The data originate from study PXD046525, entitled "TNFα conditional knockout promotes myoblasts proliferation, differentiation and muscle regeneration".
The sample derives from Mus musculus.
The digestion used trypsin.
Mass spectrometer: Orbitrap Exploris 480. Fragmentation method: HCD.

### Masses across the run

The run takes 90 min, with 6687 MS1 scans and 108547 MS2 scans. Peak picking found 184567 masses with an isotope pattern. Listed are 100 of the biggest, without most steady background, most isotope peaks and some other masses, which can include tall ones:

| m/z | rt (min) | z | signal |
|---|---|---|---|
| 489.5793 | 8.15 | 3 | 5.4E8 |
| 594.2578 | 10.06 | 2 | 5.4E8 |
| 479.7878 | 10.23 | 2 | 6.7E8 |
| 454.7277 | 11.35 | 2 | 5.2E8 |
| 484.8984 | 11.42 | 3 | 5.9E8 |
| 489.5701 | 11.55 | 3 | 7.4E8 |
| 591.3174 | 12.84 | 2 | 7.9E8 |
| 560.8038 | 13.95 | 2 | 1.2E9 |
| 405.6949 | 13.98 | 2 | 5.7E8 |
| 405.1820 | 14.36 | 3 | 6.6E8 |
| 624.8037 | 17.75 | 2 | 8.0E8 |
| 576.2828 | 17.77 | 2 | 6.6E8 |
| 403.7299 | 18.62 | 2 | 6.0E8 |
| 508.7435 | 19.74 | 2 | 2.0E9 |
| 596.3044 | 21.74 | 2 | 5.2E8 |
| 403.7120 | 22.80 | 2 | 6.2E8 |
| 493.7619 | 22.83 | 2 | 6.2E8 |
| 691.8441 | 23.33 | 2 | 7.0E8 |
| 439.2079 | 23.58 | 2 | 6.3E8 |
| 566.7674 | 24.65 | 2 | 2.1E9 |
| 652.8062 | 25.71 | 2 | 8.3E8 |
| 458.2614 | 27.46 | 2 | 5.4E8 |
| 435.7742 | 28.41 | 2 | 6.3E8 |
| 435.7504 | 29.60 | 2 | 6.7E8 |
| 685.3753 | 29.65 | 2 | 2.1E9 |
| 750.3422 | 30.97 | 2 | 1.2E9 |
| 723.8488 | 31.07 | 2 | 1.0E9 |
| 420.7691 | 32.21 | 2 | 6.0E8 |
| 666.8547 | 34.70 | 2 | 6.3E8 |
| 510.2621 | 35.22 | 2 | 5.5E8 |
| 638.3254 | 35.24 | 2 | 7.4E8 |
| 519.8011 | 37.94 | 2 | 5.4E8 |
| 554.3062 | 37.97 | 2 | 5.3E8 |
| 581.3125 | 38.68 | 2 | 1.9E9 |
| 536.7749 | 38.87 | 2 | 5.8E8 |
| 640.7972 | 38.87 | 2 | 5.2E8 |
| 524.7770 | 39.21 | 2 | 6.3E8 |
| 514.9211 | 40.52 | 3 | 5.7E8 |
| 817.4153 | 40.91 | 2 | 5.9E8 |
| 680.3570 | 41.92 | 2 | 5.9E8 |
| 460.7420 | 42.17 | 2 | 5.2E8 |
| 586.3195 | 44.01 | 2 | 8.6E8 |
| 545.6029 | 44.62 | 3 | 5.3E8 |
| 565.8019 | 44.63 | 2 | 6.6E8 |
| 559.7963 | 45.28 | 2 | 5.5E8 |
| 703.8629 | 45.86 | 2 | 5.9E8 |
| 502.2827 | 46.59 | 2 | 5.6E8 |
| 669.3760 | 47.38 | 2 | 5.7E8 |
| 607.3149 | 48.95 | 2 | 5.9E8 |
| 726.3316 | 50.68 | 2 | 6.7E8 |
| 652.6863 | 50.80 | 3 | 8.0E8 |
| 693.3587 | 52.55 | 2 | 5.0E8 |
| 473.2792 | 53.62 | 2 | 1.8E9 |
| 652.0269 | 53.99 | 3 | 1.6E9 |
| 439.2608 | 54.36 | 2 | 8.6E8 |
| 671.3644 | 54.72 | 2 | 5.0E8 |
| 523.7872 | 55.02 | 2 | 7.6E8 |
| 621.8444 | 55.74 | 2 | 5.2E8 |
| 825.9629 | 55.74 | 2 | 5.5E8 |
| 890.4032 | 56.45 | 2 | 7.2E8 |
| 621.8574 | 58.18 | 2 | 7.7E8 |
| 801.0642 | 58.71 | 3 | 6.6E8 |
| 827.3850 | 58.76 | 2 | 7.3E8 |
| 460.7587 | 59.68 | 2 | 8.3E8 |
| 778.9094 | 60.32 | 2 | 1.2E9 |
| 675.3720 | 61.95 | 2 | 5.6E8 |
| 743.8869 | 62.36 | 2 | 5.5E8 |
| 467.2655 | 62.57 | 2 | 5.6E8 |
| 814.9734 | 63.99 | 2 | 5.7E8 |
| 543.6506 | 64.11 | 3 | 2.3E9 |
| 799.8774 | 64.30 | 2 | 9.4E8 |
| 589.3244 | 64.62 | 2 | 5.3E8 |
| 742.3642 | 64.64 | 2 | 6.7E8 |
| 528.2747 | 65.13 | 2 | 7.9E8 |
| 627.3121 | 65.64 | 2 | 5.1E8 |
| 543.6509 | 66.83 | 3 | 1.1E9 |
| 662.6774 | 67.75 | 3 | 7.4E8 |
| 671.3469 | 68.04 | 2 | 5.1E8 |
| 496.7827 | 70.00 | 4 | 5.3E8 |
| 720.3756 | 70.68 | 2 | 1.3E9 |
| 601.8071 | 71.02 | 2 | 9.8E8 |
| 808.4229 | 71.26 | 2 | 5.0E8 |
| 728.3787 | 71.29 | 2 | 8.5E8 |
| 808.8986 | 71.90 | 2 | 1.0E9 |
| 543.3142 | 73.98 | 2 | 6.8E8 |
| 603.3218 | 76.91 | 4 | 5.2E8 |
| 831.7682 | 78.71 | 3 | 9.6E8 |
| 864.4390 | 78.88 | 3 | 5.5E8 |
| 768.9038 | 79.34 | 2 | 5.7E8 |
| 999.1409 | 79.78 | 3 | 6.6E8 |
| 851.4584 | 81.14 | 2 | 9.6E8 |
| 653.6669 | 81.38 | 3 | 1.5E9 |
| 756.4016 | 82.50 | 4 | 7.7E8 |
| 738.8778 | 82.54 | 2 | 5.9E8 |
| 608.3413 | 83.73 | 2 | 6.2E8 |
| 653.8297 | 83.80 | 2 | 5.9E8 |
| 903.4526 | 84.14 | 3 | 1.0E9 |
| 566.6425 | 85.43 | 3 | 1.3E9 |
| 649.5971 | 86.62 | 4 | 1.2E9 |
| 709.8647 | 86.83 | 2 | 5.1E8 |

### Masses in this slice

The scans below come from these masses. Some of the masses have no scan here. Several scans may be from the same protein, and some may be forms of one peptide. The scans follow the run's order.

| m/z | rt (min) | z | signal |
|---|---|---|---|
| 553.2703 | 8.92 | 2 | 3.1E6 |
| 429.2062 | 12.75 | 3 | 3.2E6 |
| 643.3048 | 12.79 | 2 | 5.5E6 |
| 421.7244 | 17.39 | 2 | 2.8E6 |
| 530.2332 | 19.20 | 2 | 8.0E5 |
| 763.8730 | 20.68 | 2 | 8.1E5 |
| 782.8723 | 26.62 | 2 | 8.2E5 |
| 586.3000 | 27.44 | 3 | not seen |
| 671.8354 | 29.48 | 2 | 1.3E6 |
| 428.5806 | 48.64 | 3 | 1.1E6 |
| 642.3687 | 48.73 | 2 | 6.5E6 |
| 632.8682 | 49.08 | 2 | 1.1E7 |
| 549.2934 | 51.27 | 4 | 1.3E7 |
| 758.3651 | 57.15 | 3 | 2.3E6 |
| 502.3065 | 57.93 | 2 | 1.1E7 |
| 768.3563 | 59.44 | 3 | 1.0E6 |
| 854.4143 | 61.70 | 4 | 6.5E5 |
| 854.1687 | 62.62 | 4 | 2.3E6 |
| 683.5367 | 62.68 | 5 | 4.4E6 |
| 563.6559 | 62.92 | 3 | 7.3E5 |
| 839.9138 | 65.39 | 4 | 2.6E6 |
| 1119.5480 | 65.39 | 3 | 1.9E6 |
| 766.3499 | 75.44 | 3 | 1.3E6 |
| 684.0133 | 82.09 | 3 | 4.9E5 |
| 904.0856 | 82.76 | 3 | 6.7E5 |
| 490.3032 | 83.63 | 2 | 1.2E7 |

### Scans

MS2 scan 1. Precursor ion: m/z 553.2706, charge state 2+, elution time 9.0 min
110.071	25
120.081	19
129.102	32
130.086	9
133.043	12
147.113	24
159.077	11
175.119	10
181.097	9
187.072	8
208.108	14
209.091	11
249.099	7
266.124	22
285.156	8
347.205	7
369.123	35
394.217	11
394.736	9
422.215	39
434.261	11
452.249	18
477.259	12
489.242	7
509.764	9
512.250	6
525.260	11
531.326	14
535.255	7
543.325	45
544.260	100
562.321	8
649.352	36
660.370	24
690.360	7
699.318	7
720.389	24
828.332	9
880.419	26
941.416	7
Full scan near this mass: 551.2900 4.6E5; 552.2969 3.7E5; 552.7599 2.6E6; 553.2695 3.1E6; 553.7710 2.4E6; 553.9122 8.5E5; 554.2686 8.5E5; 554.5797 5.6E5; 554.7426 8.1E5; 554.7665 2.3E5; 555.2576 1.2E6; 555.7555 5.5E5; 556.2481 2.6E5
Top candidate: QPC(cam)ASQSSLK [high, 99%]
Source protein: Regulator of nonsense transcripts 1 (Upf1, Q9EPU0)
Interpreted peaks:
110.071	25	?
120.081	19	?
129.102	32	y1-H2O
130.086	9	y1-NH3
133.043	12	immonium C(cam)
147.113	24	y1
159.077	11	internal-AS
175.119	10	?
181.097	9	?
187.072	8	?
208.108	14	b2-H2O
209.091	11	b2-NH3
249.099	7	?
266.124	22	?
285.156	8	?
347.205	7	?
369.123	35	b3-NH3
394.217	11	?
394.736	9	?
422.215	39	?
434.261	11	y4
452.249	18	?
477.259	12	?
489.242	7	y9²⁺
509.764	9	?
512.250	6	?
525.260	11	?
531.326	14	?
535.255	7	?
543.325	45	?
544.260	100	parent-H2O²⁺
562.321	8	y5
649.352	36	y6
660.370	24	?
690.360	7	?
699.318	7	?
720.389	24	y7
828.332	9	b8-H2O
880.419	26	y8
941.416	7	b9-H2O

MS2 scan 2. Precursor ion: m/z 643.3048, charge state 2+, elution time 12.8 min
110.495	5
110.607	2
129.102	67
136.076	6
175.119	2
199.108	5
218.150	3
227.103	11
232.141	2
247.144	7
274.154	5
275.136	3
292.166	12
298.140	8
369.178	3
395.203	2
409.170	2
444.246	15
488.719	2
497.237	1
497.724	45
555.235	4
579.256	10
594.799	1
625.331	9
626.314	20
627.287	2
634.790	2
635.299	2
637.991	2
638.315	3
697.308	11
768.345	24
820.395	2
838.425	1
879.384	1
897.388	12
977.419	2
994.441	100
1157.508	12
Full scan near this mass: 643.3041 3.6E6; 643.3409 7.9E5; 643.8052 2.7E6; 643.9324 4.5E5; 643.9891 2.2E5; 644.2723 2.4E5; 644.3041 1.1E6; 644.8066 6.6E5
Top candidate: KYPEAAAC(cam)YGR [high, 99%]
Source protein: E3 ubiquitin-protein ligase CHIP (Stub1, Q9WUD1)
Interpreted peaks:
110.495	5	?
110.607	2	?
129.102	67	?
136.076	6	immonium Y
175.119	2	y1
199.108	5	internal-PE-CO
218.150	3	?
227.103	11	internal-PE
232.141	2	y2
247.144	7	?
274.154	5	b2-H2O
275.136	3	b2-NH3
292.166	12	b2
298.140	8	internal-PEA
369.178	3	internal-PEAA
395.203	2	y3
409.170	2	?
444.246	15	?
488.719	2	y9-H2O²⁺
497.237	1	?
497.724	45	y9²⁺
555.235	4	y4
579.256	10	y10²⁺
594.799	1	?
625.331	9	?
626.314	20	?
627.287	2	?
634.790	2	parent-NH3²⁺
635.299	2	?
637.991	2	?
638.315	3	?
697.308	11	y6
768.345	24	y7
820.395	2	?
838.425	1	?
879.384	1	y8-H2O
897.388	12	y8
977.419	2	y9-NH3
994.441	100	y9
1157.508	12	y10

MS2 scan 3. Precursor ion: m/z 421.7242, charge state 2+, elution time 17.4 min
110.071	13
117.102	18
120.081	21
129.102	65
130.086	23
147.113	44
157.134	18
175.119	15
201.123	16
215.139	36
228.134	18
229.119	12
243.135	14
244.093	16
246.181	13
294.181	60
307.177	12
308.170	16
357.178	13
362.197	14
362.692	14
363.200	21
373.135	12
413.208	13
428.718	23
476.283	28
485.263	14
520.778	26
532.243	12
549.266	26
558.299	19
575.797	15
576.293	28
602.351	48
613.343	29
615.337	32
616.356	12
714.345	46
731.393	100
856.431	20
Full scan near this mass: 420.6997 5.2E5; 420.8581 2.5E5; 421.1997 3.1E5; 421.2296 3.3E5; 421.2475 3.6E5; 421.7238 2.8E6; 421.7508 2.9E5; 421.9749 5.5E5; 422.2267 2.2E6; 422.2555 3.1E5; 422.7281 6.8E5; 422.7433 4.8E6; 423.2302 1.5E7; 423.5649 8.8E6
Top candidate: KGFTDFK [high, 98%]
Source protein: Beta-hexosaminidase subunit alpha (Hexa, P29416)
Interpreted peaks:
110.071	13	?
117.102	18	?
120.081	21	immonium F
129.102	65	y1-H2O
130.086	23	y1-NH3
147.113	44	y1
157.134	18	?
175.119	15	?
201.123	16	?
215.139	36	?
228.134	18	?
229.119	12	?
243.135	14	?
244.093	16	?
246.181	13	?
294.181	60	y2
307.177	12	?
308.170	16	?
357.178	13	?
362.197	14	?
362.692	14	?
363.200	21	?
373.135	12	?
413.208	13	parent-NH3²⁺
428.718	23	?
476.283	28	?
485.263	14	?
520.778	26	?
532.243	12	b5-NH3
549.266	26	b5
558.299	19	?
575.797	15	?
576.293	28	?
602.351	48	?
613.343	29	?
615.337	32	?
616.356	12	?
714.345	46	y6
731.393	100	?
856.431	20	?

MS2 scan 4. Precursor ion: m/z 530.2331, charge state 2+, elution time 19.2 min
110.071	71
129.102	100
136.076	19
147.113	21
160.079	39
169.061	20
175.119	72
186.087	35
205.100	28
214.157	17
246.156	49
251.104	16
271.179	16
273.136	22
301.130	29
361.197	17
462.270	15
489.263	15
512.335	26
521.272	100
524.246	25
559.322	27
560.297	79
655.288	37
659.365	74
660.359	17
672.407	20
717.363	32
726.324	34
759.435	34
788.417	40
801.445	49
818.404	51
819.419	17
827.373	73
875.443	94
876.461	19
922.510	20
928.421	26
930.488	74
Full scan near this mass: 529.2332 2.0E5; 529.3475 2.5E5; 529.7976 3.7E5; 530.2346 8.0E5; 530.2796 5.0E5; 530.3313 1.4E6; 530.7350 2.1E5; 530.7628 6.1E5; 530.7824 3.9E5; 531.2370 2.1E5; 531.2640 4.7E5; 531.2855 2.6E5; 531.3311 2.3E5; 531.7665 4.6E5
Top candidate: MTTAMYDAR [high, 99%]
Source protein: Regulator of nonsense transcripts 1 (Upf1, Q9EPU0)
Interpreted peaks:
110.071	71	?
129.102	100	?
136.076	19	immonium Y
147.113	21	?
160.079	39	?
169.061	20	?
175.119	72	y1
186.087	35	?
205.100	28	a2
214.157	17	?
246.156	49	y2
251.104	16	?
271.179	16	?
273.136	22	?
301.130	29	?
361.197	17	?
462.270	15	?
489.263	15	?
512.335	26	?
521.272	100	?
524.246	25	y4
559.322	27	?
560.297	79	?
655.288	37	y5
659.365	74	?
660.359	17	?
672.407	20	?
717.363	32	?
726.324	34	y6
759.435	34	?
788.417	40	?
801.445	49	?
818.404	51	?
819.419	17	?
827.373	73	y7
875.443	94	?
876.461	19	?
922.510	20	?
928.421	26	y8
930.488	74	?

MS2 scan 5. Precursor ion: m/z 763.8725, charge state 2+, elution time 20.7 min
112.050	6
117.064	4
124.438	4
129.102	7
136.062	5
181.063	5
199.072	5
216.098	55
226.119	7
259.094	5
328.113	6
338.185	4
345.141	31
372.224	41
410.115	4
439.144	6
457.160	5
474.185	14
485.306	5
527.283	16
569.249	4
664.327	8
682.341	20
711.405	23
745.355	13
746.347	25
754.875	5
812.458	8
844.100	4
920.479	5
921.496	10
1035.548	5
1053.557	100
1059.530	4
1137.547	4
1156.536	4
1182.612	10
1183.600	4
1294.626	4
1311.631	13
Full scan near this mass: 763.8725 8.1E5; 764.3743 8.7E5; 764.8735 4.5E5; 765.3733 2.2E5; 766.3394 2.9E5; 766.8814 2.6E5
Top candidate: SQEEPGSTPEIPQK [high, 99%]
Source protein: Rho GTPase-activating protein 31 (Arhgap31, A6X8Z5)
Interpreted peaks:
112.050	6	?
117.064	4	?
124.438	4	?
129.102	7	y1-H2O
136.062	5	?
181.063	5	?
199.072	5	b2-NH3
216.098	55	b2
226.119	7	internal-PQ
259.094	5	internal-EE
328.113	6	b3-NH3
338.185	4	?
345.141	31	b3
372.224	41	y3
410.115	4	?
439.144	6	?
457.160	5	b4-NH3
474.185	14	b4
485.306	5	y4
527.283	16	y10²⁺
569.249	4	?
664.327	8	?
682.341	20	?
711.405	23	y6
745.355	13	?
746.347	25	?
754.875	5	parent-H2O²⁺
812.458	8	y7
844.100	4	?
920.479	5	?
921.496	10	?
1035.548	5	y10-H2O
1053.557	100	y10
1059.530	4	?
1137.547	4	?
1156.536	4	?
1182.612	10	y11
1183.600	4	?
1294.626	4	y12-NH3
1311.631	13	y12

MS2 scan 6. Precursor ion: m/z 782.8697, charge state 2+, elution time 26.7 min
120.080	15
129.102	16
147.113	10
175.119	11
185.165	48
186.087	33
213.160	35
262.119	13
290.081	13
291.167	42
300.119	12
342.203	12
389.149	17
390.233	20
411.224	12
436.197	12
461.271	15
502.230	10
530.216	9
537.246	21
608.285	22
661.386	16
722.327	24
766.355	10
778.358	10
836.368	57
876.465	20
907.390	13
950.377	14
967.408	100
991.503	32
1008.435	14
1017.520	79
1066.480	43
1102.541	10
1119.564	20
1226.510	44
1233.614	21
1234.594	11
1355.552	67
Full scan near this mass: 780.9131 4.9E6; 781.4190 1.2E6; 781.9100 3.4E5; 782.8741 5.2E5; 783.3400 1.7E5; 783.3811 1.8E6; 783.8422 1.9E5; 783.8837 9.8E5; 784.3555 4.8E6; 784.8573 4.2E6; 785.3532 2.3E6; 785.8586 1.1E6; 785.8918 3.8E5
Top candidate: TSETEPSGDNLLSSK [low, 60%]
Source protein: Rho GTPase-activating protein 31 (Arhgap31, A6X8Z5), if the peptide is right
Interpreted peaks:
120.080	15	?
129.102	16	y1-H2O
147.113	10	y1
175.119	11	?
185.165	48	?
186.087	33	?
213.160	35	?
262.119	13	?
290.081	13	?
291.167	42	?
300.119	12	b3-H2O
342.203	12	?
389.149	17	?
390.233	20	?
411.224	12	?
436.197	12	?
461.271	15	?
502.230	10	?
530.216	9	b5-H2O
537.246	21	?
608.285	22	?
661.386	16	y6
722.327	24	?
766.355	10	?
778.358	10	?
836.368	57	?
876.465	20	?
907.390	13	?
950.377	14	?
967.408	100	?
991.503	32	?
1008.435	14	?
1017.520	79	y10
1066.480	43	?
1102.541	10	?
1119.564	20	?
1226.510	44	?
1233.614	21	?
1234.594	11	?
1355.552	67	?

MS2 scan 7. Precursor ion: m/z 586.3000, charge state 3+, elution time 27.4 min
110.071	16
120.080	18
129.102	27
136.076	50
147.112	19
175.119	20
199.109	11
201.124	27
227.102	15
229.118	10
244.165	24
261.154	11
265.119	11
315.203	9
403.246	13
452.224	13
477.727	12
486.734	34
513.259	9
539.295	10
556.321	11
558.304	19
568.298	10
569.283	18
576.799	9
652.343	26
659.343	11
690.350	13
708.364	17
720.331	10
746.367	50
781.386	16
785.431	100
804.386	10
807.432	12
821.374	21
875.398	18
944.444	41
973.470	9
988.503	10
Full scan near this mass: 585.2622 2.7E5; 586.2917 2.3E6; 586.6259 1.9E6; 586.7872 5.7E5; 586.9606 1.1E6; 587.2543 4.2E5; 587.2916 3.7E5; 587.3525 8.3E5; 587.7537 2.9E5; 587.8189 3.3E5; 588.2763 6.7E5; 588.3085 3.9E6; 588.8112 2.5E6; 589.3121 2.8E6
Top candidate: VFRPIGDPESEQSAPK [high, 99%]
Source protein: Rho GTPase-activating protein 31 (Arhgap31, A6X8Z5)
Interpreted peaks:
110.071	16	?
120.080	18	immonium F
129.102	27	y1-H2O
136.076	50	?
147.112	19	y1
175.119	20	?
199.109	11	internal-PE-CO
201.124	27	?
227.102	15	internal-PE
229.118	10	?
244.165	24	y2
261.154	11	?
265.119	11	?
315.203	9	y3
403.246	13	b3
452.224	13	y13³⁺
477.727	12	y9-H2O²⁺
486.734	34	y9²⁺
513.259	9	y5-NH3
539.295	10	?
556.321	11	?
558.304	19	?
568.298	10	?
569.283	18	?
576.799	9	?
652.343	26	?
659.343	11	y6
690.350	13	?
708.364	17	?
720.331	10	?
746.367	50	y7
781.386	16	?
785.431	100	b7
804.386	10	?
807.432	12	?
821.374	21	?
875.398	18	y8
944.444	41	?
973.470	9	?
988.503	10	?

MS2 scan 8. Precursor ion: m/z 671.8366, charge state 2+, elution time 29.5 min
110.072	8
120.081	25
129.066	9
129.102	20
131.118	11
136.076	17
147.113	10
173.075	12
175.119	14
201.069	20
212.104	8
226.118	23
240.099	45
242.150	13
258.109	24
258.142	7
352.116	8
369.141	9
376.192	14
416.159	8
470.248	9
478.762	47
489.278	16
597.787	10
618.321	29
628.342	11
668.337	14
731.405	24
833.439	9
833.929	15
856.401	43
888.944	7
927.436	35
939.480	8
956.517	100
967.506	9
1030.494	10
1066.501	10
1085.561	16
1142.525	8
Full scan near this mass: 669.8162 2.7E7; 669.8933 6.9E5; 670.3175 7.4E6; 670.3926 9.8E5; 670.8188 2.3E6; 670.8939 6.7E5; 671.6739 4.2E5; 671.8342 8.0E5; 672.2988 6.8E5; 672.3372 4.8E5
Top candidate: EQEPQLELSNR [high, 99%]
Source protein: Rho GTPase-activating protein 31 (Arhgap31, A6X8Z5)
Interpreted peaks:
110.072	8	?
120.081	25	?
129.066	9	?
129.102	20	?
131.118	11	?
136.076	17	?
147.113	10	?
173.075	12	?
175.119	14	y1
201.069	20	?
212.104	8	?
226.118	23	internal-PQ
240.099	45	b2-H2O
242.150	13	internal-QL
258.109	24	b2
258.142	7	?
352.116	8	?
369.141	9	b3-H2O
376.192	14	y3
416.159	8	?
470.248	9	y8-NH3²⁺
478.762	47	y8²⁺
489.278	16	y4
597.787	10	?
618.321	29	y5
628.342	11	?
668.337	14	?
731.405	24	y6
833.439	9	?
833.929	15	?
856.401	43	?
888.944	7	?
927.436	35	?
939.480	8	?
956.517	100	y8
967.506	9	?
1030.494	10	?
1066.501	10	?
1085.561	16	y9
1142.525	8	?

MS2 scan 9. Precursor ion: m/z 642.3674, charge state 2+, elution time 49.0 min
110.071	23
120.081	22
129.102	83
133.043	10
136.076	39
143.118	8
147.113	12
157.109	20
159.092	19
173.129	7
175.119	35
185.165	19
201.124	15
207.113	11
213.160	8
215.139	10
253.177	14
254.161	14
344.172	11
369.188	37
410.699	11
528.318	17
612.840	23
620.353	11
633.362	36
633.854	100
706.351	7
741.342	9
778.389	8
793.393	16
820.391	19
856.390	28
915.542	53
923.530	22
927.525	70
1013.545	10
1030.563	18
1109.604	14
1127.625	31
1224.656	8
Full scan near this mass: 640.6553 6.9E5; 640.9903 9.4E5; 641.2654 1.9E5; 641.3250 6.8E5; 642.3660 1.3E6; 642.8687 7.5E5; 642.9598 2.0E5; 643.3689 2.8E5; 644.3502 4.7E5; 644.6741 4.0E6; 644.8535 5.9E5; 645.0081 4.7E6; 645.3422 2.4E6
Top candidate: RPDTIIQVWR [high, 99%]
Source protein: Beta-hexosaminidase subunit alpha (Hexa, P29416)
Interpreted peaks:
110.071	23	?
120.081	22	?
129.102	83	?
133.043	10	?
136.076	39	?
143.118	8	?
147.113	12	?
157.109	20	y1-H2O
159.092	19	immonium W
173.129	7	?
175.119	35	y1
185.165	19	?
201.124	15	?
207.113	11	?
213.160	8	?
215.139	10	internal-TI
253.177	14	?
254.161	14	b2
344.172	11	y2-NH3
369.188	37	b3
410.699	11	?
528.318	17	?
612.840	23	?
620.353	11	?
633.362	36	parent-H2O²⁺
633.854	100	parent-NH3²⁺
706.351	7	?
741.342	9	?
778.389	8	?
793.393	16	?
820.391	19	?
856.390	28	?
915.542	53	y7
923.530	22	b8
927.525	70	?
1013.545	10	y8-NH3
1030.563	18	y8
1109.604	14	b9
1127.625	31	y9
1224.656	8	?

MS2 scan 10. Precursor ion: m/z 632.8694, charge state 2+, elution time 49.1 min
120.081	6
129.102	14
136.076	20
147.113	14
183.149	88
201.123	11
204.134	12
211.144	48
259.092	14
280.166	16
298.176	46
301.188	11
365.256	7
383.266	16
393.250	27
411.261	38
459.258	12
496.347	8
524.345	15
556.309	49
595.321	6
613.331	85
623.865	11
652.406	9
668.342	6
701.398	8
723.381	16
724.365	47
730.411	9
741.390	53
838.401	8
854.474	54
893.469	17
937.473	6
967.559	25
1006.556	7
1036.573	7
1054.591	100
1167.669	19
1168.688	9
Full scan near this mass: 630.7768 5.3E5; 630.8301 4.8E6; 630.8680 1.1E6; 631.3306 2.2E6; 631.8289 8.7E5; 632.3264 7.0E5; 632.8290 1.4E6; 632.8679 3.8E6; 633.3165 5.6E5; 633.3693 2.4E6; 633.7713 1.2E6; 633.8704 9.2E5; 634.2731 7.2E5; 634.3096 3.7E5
Top candidate: PLSLIQGPPGTGK [high, 99%]
Source protein: Regulator of nonsense transcripts 1 (Upf1, Q9EPU0)
Interpreted peaks:
120.081	6	?
129.102	14	y1-H2O
136.076	20	?
147.113	14	y1
183.149	88	a2
201.123	11	internal-LS
204.134	12	y2
211.144	48	b2
259.092	14	?
280.166	16	b3-H2O
298.176	46	b3
301.188	11	?
365.256	7	?
383.266	16	a4
393.250	27	b4-H2O
411.261	38	b4
459.258	12	y5
496.347	8	a5
524.345	15	b5
556.309	49	y6
595.321	6	y7-H2O
613.331	85	y7
623.865	11	parent-H2O²⁺
652.406	9	b6
668.342	6	?
701.398	8	?
723.381	16	y8-H2O
724.365	47	y8-NH3
730.411	9	?
741.390	53	y8
838.401	8	?
854.474	54	y9
893.469	17	?
937.473	6	?
967.559	25	y10
1006.556	7	?
1036.573	7	y11-H2O
1054.591	100	y11
1167.669	19	y12
1168.688	9	?

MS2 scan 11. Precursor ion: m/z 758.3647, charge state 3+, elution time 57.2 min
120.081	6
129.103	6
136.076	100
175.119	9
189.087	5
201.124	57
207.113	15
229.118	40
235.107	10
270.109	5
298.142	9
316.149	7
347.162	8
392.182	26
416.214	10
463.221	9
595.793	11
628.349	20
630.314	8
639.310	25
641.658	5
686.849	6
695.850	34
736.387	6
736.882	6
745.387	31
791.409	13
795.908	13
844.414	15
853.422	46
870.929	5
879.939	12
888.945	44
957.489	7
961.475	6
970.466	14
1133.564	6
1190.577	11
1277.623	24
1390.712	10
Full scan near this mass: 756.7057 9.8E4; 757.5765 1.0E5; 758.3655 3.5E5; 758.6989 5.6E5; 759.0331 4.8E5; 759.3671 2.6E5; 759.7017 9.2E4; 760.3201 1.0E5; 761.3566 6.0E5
Top candidate: unidentified

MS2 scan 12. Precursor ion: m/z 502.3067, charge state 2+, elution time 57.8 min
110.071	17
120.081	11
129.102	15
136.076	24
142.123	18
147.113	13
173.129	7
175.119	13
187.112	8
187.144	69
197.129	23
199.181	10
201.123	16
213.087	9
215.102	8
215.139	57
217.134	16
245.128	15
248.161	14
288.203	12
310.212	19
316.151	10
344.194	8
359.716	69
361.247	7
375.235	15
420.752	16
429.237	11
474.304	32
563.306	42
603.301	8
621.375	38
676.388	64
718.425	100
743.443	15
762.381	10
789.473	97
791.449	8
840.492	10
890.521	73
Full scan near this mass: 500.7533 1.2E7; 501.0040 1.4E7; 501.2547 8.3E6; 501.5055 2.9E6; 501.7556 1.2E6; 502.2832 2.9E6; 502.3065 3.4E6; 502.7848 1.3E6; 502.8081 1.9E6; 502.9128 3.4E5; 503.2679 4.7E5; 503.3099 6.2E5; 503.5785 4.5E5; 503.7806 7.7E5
Top candidate: ITLLSDITK [high, 99%]
Source protein: Thioredoxin-dependent peroxide reductase, mitochondrial (Prdx3, P20108)
Interpreted peaks:
110.071	17	?
120.081	11	?
129.102	15	y1-H2O
136.076	24	?
142.123	18	?
147.113	13	y1
173.129	7	internal-LS-CO
175.119	13	?
187.112	8	?
187.144	69	a2
197.129	23	b2-H2O
199.181	10	?
201.123	16	internal-LS
213.087	9	?
215.102	8	?
215.139	57	b2
217.134	16	?
245.128	15	?
248.161	14	y2
288.203	12	?
310.212	19	b3-H2O
316.151	10	internal-LSD
344.194	8	?
359.716	69	?
361.247	7	y3
375.235	15	?
420.752	16	?
429.237	11	internal-LLSD
474.304	32	?
563.306	42	y5
603.301	8	?
621.375	38	?
676.388	64	y6
718.425	100	?
743.443	15	?
762.381	10	?
789.473	97	y7
791.449	8	?
840.492	10	?
890.521	73	y8

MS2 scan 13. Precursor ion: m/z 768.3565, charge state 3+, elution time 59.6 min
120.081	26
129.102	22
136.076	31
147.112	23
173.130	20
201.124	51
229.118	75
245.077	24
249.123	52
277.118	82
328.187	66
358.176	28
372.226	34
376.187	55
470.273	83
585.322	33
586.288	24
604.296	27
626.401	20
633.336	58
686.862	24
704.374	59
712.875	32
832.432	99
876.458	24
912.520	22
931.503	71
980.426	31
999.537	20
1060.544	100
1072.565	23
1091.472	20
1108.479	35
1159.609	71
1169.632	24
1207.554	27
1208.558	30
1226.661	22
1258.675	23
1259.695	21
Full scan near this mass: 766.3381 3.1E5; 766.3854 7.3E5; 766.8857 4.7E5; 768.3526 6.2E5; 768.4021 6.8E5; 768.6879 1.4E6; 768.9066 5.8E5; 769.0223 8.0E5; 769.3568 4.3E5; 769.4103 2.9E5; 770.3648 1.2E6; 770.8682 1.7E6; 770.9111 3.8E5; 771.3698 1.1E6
Top candidate: (ac)-MDEQSQGMQGPPVTQFQPQK [fairly high, 90%]
Source protein: Serine/threonine-protein kinase Nek7 (Nek7, Q9ES74)
Interpreted peaks:
120.081	26	immonium F
129.102	22	y1-H2O
136.076	31	?
147.112	23	y1
173.130	20	?
201.124	51	?
229.118	75	?
245.077	24	?
249.123	52	?
277.118	82	?
328.187	66	?
358.176	28	?
372.226	34	y3
376.187	55	?
470.273	83	?
585.322	33	y10²⁺
586.288	24	?
604.296	27	?
626.401	20	?
633.336	58	?
686.862	24	?
704.374	59	?
712.875	32	?
832.432	99	?
876.458	24	y7
912.520	22	?
931.503	71	?
980.426	31	?
999.537	20	?
1060.544	100	?
1072.565	23	y9
1091.472	20	?
1108.479	35	?
1159.609	71	?
1169.632	24	y10
1207.554	27	?
1208.558	30	?
1226.661	22	y11
1258.675	23	?
1259.695	21	?

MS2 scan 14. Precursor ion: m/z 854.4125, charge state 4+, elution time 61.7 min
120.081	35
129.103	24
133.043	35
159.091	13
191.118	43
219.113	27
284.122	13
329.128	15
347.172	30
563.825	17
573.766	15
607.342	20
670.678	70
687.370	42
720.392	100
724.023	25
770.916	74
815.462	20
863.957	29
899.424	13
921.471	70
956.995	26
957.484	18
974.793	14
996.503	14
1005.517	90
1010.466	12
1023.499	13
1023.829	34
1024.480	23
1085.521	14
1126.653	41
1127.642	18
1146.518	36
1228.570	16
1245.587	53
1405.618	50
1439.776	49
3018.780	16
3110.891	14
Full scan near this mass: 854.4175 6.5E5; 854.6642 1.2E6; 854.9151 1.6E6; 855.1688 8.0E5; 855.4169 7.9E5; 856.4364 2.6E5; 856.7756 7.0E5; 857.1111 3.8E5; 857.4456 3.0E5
Top candidate: AFQFVETHGEVC(cam)PAN(deam)WTPESPTIKPSPTASK [fairly high, 90%]
Source protein: Thioredoxin-dependent peroxide reductase, mitochondrial (Prdx3, P20108)
Interpreted peaks:
120.081	35	immonium F
129.103	24	y1-H2O
133.043	35	immonium C(cam)
159.091	13	immonium W
191.118	43	a2
219.113	27	b2
284.122	13	internal-PAN(deam)
329.128	15	internal-C(cam)PA
347.172	30	b3
563.825	17	y11²⁺
573.766	15	b10²⁺
607.342	20	y12²⁺
670.678	70	y19³⁺
687.370	42	y7
720.392	100	y14²⁺
724.023	25	y20³⁺
770.916	74	y15²⁺
815.462	20	y8
863.957	29	y16²⁺
899.424	13	?
921.471	70	y17²⁺
956.995	26	y18²⁺
957.484	18	?
974.793	14	?
996.503	14	y19-H2O²⁺
1005.517	90	y19²⁺
1010.466	12	?
1023.499	13	y28³⁺
1023.829	34	y28³⁺+i
1024.480	23	?
1085.521	14	y20²⁺
1126.653	41	y11
1127.642	18	?
1146.518	36	b10
1228.570	16	b11-NH3
1245.587	53	b11
1405.618	50	b12
1439.776	49	y14
3018.780	16	?
3110.891	14	?

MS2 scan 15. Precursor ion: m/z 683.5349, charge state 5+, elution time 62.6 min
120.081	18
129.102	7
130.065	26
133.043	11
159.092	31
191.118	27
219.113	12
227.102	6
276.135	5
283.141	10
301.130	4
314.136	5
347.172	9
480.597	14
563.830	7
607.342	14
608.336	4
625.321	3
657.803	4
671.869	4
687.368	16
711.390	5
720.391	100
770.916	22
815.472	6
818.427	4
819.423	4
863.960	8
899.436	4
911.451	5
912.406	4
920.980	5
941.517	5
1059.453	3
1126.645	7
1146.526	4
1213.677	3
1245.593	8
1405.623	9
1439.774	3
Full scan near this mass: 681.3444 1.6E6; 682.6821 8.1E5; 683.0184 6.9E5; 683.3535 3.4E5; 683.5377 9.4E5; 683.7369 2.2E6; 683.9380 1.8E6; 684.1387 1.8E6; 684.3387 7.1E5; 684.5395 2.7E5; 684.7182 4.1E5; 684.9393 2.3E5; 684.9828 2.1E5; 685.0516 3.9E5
Against scan 14, this peptide measures about 0.98 Da lighter. Recurring here: scan 14's y8, y11, y11²⁺, y12²⁺, y14, y14²⁺, y15²⁺ and y16²⁺. Moved by the same mass, divided by the ion's charge: that scan's y17²⁺ to 920.98.
Top candidate: AFQFVETHGEVC(cam)PANWTPESPTIKPSPTASK [fairly high, 90%]
Source protein: Thioredoxin-dependent peroxide reductase, mitochondrial (Prdx3, P20108)
Interpreted peaks:
120.081	18	immonium F
129.102	7	y1-H2O
130.065	26	?
133.043	11	immonium C(cam)
159.092	31	immonium W
191.118	27	a2
219.113	12	b2
227.102	6	internal-PE
276.135	5	internal-FQ
283.141	10	internal-PAN
301.130	4	internal-NW
314.136	5	internal-PES
347.172	9	b3
480.597	14	y14³⁺
563.830	7	y11²⁺
607.342	14	y12²⁺
608.336	4	?
625.321	3	internal-PESPTI
657.803	4	?
671.869	4	y13²⁺
687.368	16	y7
711.390	5	y14-H2O²⁺
720.391	100	y14²⁺
770.916	22	y15²⁺
815.472	6	y8
818.427	4	?
819.423	4	?
863.960	8	y16²⁺
899.436	4	?
911.451	5	?
912.406	4	?
920.980	5	y17²⁺
941.517	5	?
1059.453	3	?
1126.645	7	y11
1146.526	4	b10
1213.677	3	y12
1245.593	8	b11
1405.623	9	b12
1439.774	3	y14

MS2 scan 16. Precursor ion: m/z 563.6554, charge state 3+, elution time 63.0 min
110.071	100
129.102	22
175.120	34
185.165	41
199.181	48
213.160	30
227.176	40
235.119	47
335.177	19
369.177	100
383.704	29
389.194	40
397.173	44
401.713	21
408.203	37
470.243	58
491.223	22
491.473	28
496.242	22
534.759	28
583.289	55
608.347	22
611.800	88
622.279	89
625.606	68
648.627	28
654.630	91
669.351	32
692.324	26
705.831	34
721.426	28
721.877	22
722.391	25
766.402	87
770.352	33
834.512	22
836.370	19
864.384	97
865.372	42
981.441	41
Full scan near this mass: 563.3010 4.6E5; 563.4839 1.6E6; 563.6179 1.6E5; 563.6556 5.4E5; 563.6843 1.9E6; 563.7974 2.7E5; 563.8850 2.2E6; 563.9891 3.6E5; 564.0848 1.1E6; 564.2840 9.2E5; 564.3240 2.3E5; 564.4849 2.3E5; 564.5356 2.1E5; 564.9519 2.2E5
Top candidate: IQNVILELPPPHYR [low, 60%]
Source protein: Rho GTPase-activating protein 31 (Arhgap31, A6X8Z5), if the peptide is right
Interpreted peaks:
110.071	100	immonium H
129.102	22	?
175.120	34	y1
185.165	41	?
199.181	48	?
213.160	30	?
227.176	40	?
235.119	47	?
335.177	19	y5²⁺
369.177	100	?
383.704	29	y6²⁺
389.194	40	?
397.173	44	?
401.713	21	?
408.203	37	?
470.243	58	?
491.223	22	?
491.473	28	?
496.242	22	?
534.759	28	?
583.289	55	?
608.347	22	?
611.800	88	?
622.279	89	?
625.606	68	?
648.627	28	?
654.630	91	?
669.351	32	y5
692.324	26	?
705.831	34	?
721.426	28	?
721.877	22	?
722.391	25	?
766.402	87	y6
770.352	33	?
834.512	22	?
836.370	19	?
864.384	97	?
865.372	42	?
981.441	41	?

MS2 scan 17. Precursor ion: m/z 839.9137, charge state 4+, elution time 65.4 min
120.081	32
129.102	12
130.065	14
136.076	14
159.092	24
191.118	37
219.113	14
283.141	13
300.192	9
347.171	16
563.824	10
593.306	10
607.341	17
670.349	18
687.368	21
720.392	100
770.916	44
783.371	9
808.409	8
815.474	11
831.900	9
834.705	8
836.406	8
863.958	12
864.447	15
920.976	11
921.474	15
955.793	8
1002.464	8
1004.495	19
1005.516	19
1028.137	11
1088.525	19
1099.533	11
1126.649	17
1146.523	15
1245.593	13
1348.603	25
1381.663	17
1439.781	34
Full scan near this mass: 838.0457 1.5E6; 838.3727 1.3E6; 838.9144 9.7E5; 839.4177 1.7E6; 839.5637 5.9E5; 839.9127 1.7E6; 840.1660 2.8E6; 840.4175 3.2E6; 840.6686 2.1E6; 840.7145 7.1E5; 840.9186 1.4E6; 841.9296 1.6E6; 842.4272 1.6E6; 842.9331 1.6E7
Against scan 15, this peptide measures about 57.01 Da lighter. Shared peaks include scan 15's y11, y11²⁺, y12²⁺, y14, y14²⁺, y15²⁺, y16²⁺ and y17²⁺. Moved by the same mass: scan 15's b12 to 1348.60.
Top candidate: AFQFVETHGEVCPANWTPESPTIKPSPTASK [fairly high, 90%]
Source protein: Thioredoxin-dependent peroxide reductase, mitochondrial (Prdx3, P20108)
Interpreted peaks:
120.081	32	immonium F
129.102	12	y1-H2O
130.065	14	?
136.076	14	?
159.092	24	immonium W
191.118	37	a2
219.113	14	b2
283.141	13	internal-PAN
300.192	9	?
347.171	16	b3
563.824	10	y11²⁺
593.306	10	b5
607.341	17	y12²⁺
670.349	18	y19³⁺
687.368	21	y7
720.392	100	y14²⁺
770.916	44	y15²⁺
783.371	9	?
808.409	8	?
815.474	11	?
831.900	9	?
834.705	8	?
836.406	8	?
863.958	12	y16²⁺
864.447	15	?
920.976	11	y17²⁺
921.474	15	y17²⁺+i
955.793	8	?
1002.464	8	?
1004.495	19	?
1005.516	19	?
1028.137	11	?
1088.525	19	?
1099.533	11	?
1126.649	17	y11
1146.523	15	b10
1245.593	13	b11
1348.603	25	b12
1381.663	17	?
1439.781	34	y14

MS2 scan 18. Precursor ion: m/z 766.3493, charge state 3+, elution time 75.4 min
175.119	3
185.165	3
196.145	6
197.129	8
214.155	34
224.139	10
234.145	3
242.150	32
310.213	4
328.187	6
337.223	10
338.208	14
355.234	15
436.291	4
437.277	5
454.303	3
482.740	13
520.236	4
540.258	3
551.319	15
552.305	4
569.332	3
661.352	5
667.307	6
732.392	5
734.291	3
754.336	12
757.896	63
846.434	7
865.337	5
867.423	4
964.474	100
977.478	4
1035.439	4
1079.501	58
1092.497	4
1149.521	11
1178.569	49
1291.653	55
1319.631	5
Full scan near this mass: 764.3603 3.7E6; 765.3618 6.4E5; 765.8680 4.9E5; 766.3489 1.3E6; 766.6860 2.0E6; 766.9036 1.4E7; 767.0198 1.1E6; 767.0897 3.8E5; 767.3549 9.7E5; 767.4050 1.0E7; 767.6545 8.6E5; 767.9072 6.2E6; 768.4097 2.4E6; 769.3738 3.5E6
Top candidate: ISQMC(cam)NMLGLGDMNADQLASK [fairly high, 90%]
Source protein: ATPase GET3 (Get3, O54984)
Interpreted peaks:
175.119	3	?
185.165	3	?
196.145	6	?
197.129	8	?
214.155	34	?
224.139	10	?
234.145	3	y2
242.150	32	?
310.213	4	?
328.187	6	?
337.223	10	?
338.208	14	?
355.234	15	?
436.291	4	?
437.277	5	?
454.303	3	?
482.740	13	?
520.236	4	?
540.258	3	?
551.319	15	?
552.305	4	?
569.332	3	?
661.352	5	y6
667.307	6	?
732.392	5	y7
734.291	3	b6
754.336	12	?
757.896	63	?
846.434	7	y8
865.337	5	b7
867.423	4	?
964.474	100	?
977.478	4	y9
1035.439	4	b9
1079.501	58	?
1092.497	4	y10
1149.521	11	y11
1178.569	49	?
1291.653	55	?
1319.631	5	y13

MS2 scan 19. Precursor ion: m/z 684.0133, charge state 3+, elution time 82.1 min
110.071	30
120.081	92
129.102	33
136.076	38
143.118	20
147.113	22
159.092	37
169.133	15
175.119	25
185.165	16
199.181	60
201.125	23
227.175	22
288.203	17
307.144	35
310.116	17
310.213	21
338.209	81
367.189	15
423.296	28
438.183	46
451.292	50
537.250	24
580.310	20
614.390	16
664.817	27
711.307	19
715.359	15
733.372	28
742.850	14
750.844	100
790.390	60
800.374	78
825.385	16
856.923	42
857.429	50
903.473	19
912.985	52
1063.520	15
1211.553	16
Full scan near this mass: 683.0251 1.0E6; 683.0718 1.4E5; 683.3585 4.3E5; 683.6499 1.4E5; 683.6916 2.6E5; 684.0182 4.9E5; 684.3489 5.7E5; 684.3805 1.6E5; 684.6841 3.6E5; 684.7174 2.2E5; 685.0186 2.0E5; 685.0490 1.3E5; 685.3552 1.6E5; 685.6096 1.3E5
Top candidate: (pyro)-QLILVGDHC(cam)QLGPVVMC(cam)K [high, 99%]
Source protein: Regulator of nonsense transcripts 1 (Upf1, Q9EPU0)
Interpreted peaks:
110.071	30	immonium H
120.081	92	?
129.102	33	y1-H2O
136.076	38	?
143.118	20	?
147.113	22	y1
159.092	37	?
169.133	15	?
175.119	25	?
185.165	16	?
199.181	60	internal-LI-CO
201.125	23	?
227.175	22	internal-LI
288.203	17	?
307.144	35	y2
310.116	17	internal-GDH
310.213	21	a3
338.209	81	b3
367.189	15	y6²⁺
423.296	28	a4
438.183	46	y3
451.292	50	b4
537.250	24	y4
580.310	20	?
614.390	16	?
664.817	27	y11²⁺
711.307	19	?
715.359	15	?
733.372	28	y6
742.850	14	?
750.844	100	y13²⁺
790.390	60	y7
800.374	78	y14²⁺
825.385	16	?
856.923	42	y15²⁺
857.429	50	y15²⁺+i
903.473	19	y8
912.985	52	?
1063.520	15	?
1211.553	16	?

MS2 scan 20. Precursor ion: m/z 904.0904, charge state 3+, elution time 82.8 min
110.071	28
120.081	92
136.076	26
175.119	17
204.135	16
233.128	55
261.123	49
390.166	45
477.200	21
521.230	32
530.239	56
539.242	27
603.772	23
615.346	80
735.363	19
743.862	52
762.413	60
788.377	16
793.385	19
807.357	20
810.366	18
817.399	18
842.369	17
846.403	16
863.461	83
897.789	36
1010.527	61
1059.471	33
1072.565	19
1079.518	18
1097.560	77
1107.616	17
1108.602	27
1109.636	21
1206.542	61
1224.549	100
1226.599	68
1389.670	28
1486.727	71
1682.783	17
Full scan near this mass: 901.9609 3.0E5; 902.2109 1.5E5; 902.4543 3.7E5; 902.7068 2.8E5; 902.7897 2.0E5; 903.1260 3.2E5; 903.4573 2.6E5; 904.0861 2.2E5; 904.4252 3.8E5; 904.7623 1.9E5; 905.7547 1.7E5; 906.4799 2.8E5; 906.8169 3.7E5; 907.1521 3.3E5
Top candidate: HWHLVDDSSFPYESFTFPELTR [high, 99%]
Source protein: Beta-hexosaminidase subunit alpha (Hexa, P29416)
Interpreted peaks:
110.071	28	immonium H
120.081	92	immonium F
136.076	26	immonium Y
175.119	17	y1
204.135	16	?
233.128	55	internal-PY-CO
261.123	49	internal-PY
390.166	45	internal-PYE
477.200	21	internal-PYES
521.230	32	?
530.239	56	b9-H2O²⁺
539.242	27	b9²⁺
603.772	23	b10-H2O²⁺
615.346	80	y5
735.363	19	?
743.862	52	y12²⁺
762.413	60	y6
788.377	16	b6
793.385	19	?
807.357	20	b13²⁺
810.366	18	?
817.399	18	y13²⁺
842.369	17	?
846.403	16	?
863.461	83	y7
897.789	36	?
1010.527	61	y8
1059.471	33	b9-H2O
1072.565	19	?
1079.518	18	?
1097.560	77	y9
1107.616	17	?
1108.602	27	?
1109.636	21	?
1206.542	61	b10-H2O
1224.549	100	b10
1226.599	68	y10
1389.670	28	y11
1486.727	71	y12
1682.783	17	?

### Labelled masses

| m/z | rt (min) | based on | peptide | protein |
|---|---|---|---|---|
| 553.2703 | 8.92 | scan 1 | QPC(cam)ASQSSLK | Upf1 |
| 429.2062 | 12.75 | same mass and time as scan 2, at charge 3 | KYPEAAAC(cam)YGR | Stub1 |
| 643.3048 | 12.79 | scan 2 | KYPEAAAC(cam)YGR | Stub1 |
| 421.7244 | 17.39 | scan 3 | KGFTDFK | Hexa |
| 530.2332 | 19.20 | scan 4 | MTTAMYDAR | Upf1 |
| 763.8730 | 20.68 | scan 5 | SQEEPGSTPEIPQK | Arhgap31 |
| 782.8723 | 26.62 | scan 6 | TSETEPSGDNLLSSK (uncertain) | Arhgap31, if the peptide is right |
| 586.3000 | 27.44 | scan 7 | VFRPIGDPESEQSAPK | Arhgap31 |
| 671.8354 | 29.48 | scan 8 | EQEPQLELSNR | Arhgap31 |
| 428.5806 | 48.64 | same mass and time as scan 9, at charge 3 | RPDTIIQVWR | Hexa |
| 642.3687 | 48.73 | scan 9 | RPDTIIQVWR | Hexa |
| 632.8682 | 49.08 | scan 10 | PLSLIQGPPGTGK | Upf1 |
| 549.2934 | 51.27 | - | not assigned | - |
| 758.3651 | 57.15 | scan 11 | not assigned | - |
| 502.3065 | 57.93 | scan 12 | ITLLSDITK | Prdx3 |
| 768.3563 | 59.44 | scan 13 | (ac)-MDEQSQGMQGPPVTQFQPQK | Nek7 |
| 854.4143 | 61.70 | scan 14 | AFQFVETHGEVC(cam)PAN(deam)WTPESPTIKPSPTASK | Prdx3 |
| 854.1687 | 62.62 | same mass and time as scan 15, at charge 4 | AFQFVETHGEVC(cam)PANWTPESPTIKPSPTASK | Prdx3 |
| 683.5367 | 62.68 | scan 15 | AFQFVETHGEVC(cam)PANWTPESPTIKPSPTASK | Prdx3 |
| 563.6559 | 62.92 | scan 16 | IQNVILELPPPHYR (uncertain) | Arhgap31, if the peptide is right |
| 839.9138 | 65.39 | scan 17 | AFQFVETHGEVCPANWTPESPTIKPSPTASK | Prdx3 |
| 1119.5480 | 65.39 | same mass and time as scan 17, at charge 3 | AFQFVETHGEVCPANWTPESPTIKPSPTASK | Prdx3 |
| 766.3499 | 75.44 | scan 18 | ISQMC(cam)NMLGLGDMNADQLASK | Get3 |
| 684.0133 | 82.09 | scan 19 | (pyro)-QLILVGDHC(cam)QLGPVVMC(cam)K | Upf1 |
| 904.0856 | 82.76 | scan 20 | HWHLVDDSSFPYESFTFPELTR | Hexa |
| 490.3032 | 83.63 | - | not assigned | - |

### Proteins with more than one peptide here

- Scans 1, 4, 10 and 19: 4 peptides of Regulator of nonsense transcripts 1 (Upf1, Q9EPU0). These scans cover residues 206-215, 492-504, 662-679 and 936-944 of its 1124 residues.
- Scans 3, 9 and 20: 3 peptides of Beta-hexosaminidase subunit alpha (Hexa, P29416). These scans cover residues 202-223, 342-348 and 383-392 of its 528 residues.
- Scans 5, 7 and 8: 3 peptides of Rho GTPase-activating protein 31 (Arhgap31, A6X8Z5). These scans cover residues 422-437, 1032-1042 and 1217-1230 of its 1425 residues. Scans 6 and 16 may belong here too.
- Scans 12, 14, 15 and 17: 2 peptides of Thioredoxin-dependent peroxide reductase, mitochondrial (Prdx3, P20108). These scans cover residues 159-167 and 219-249 of its 257 residues.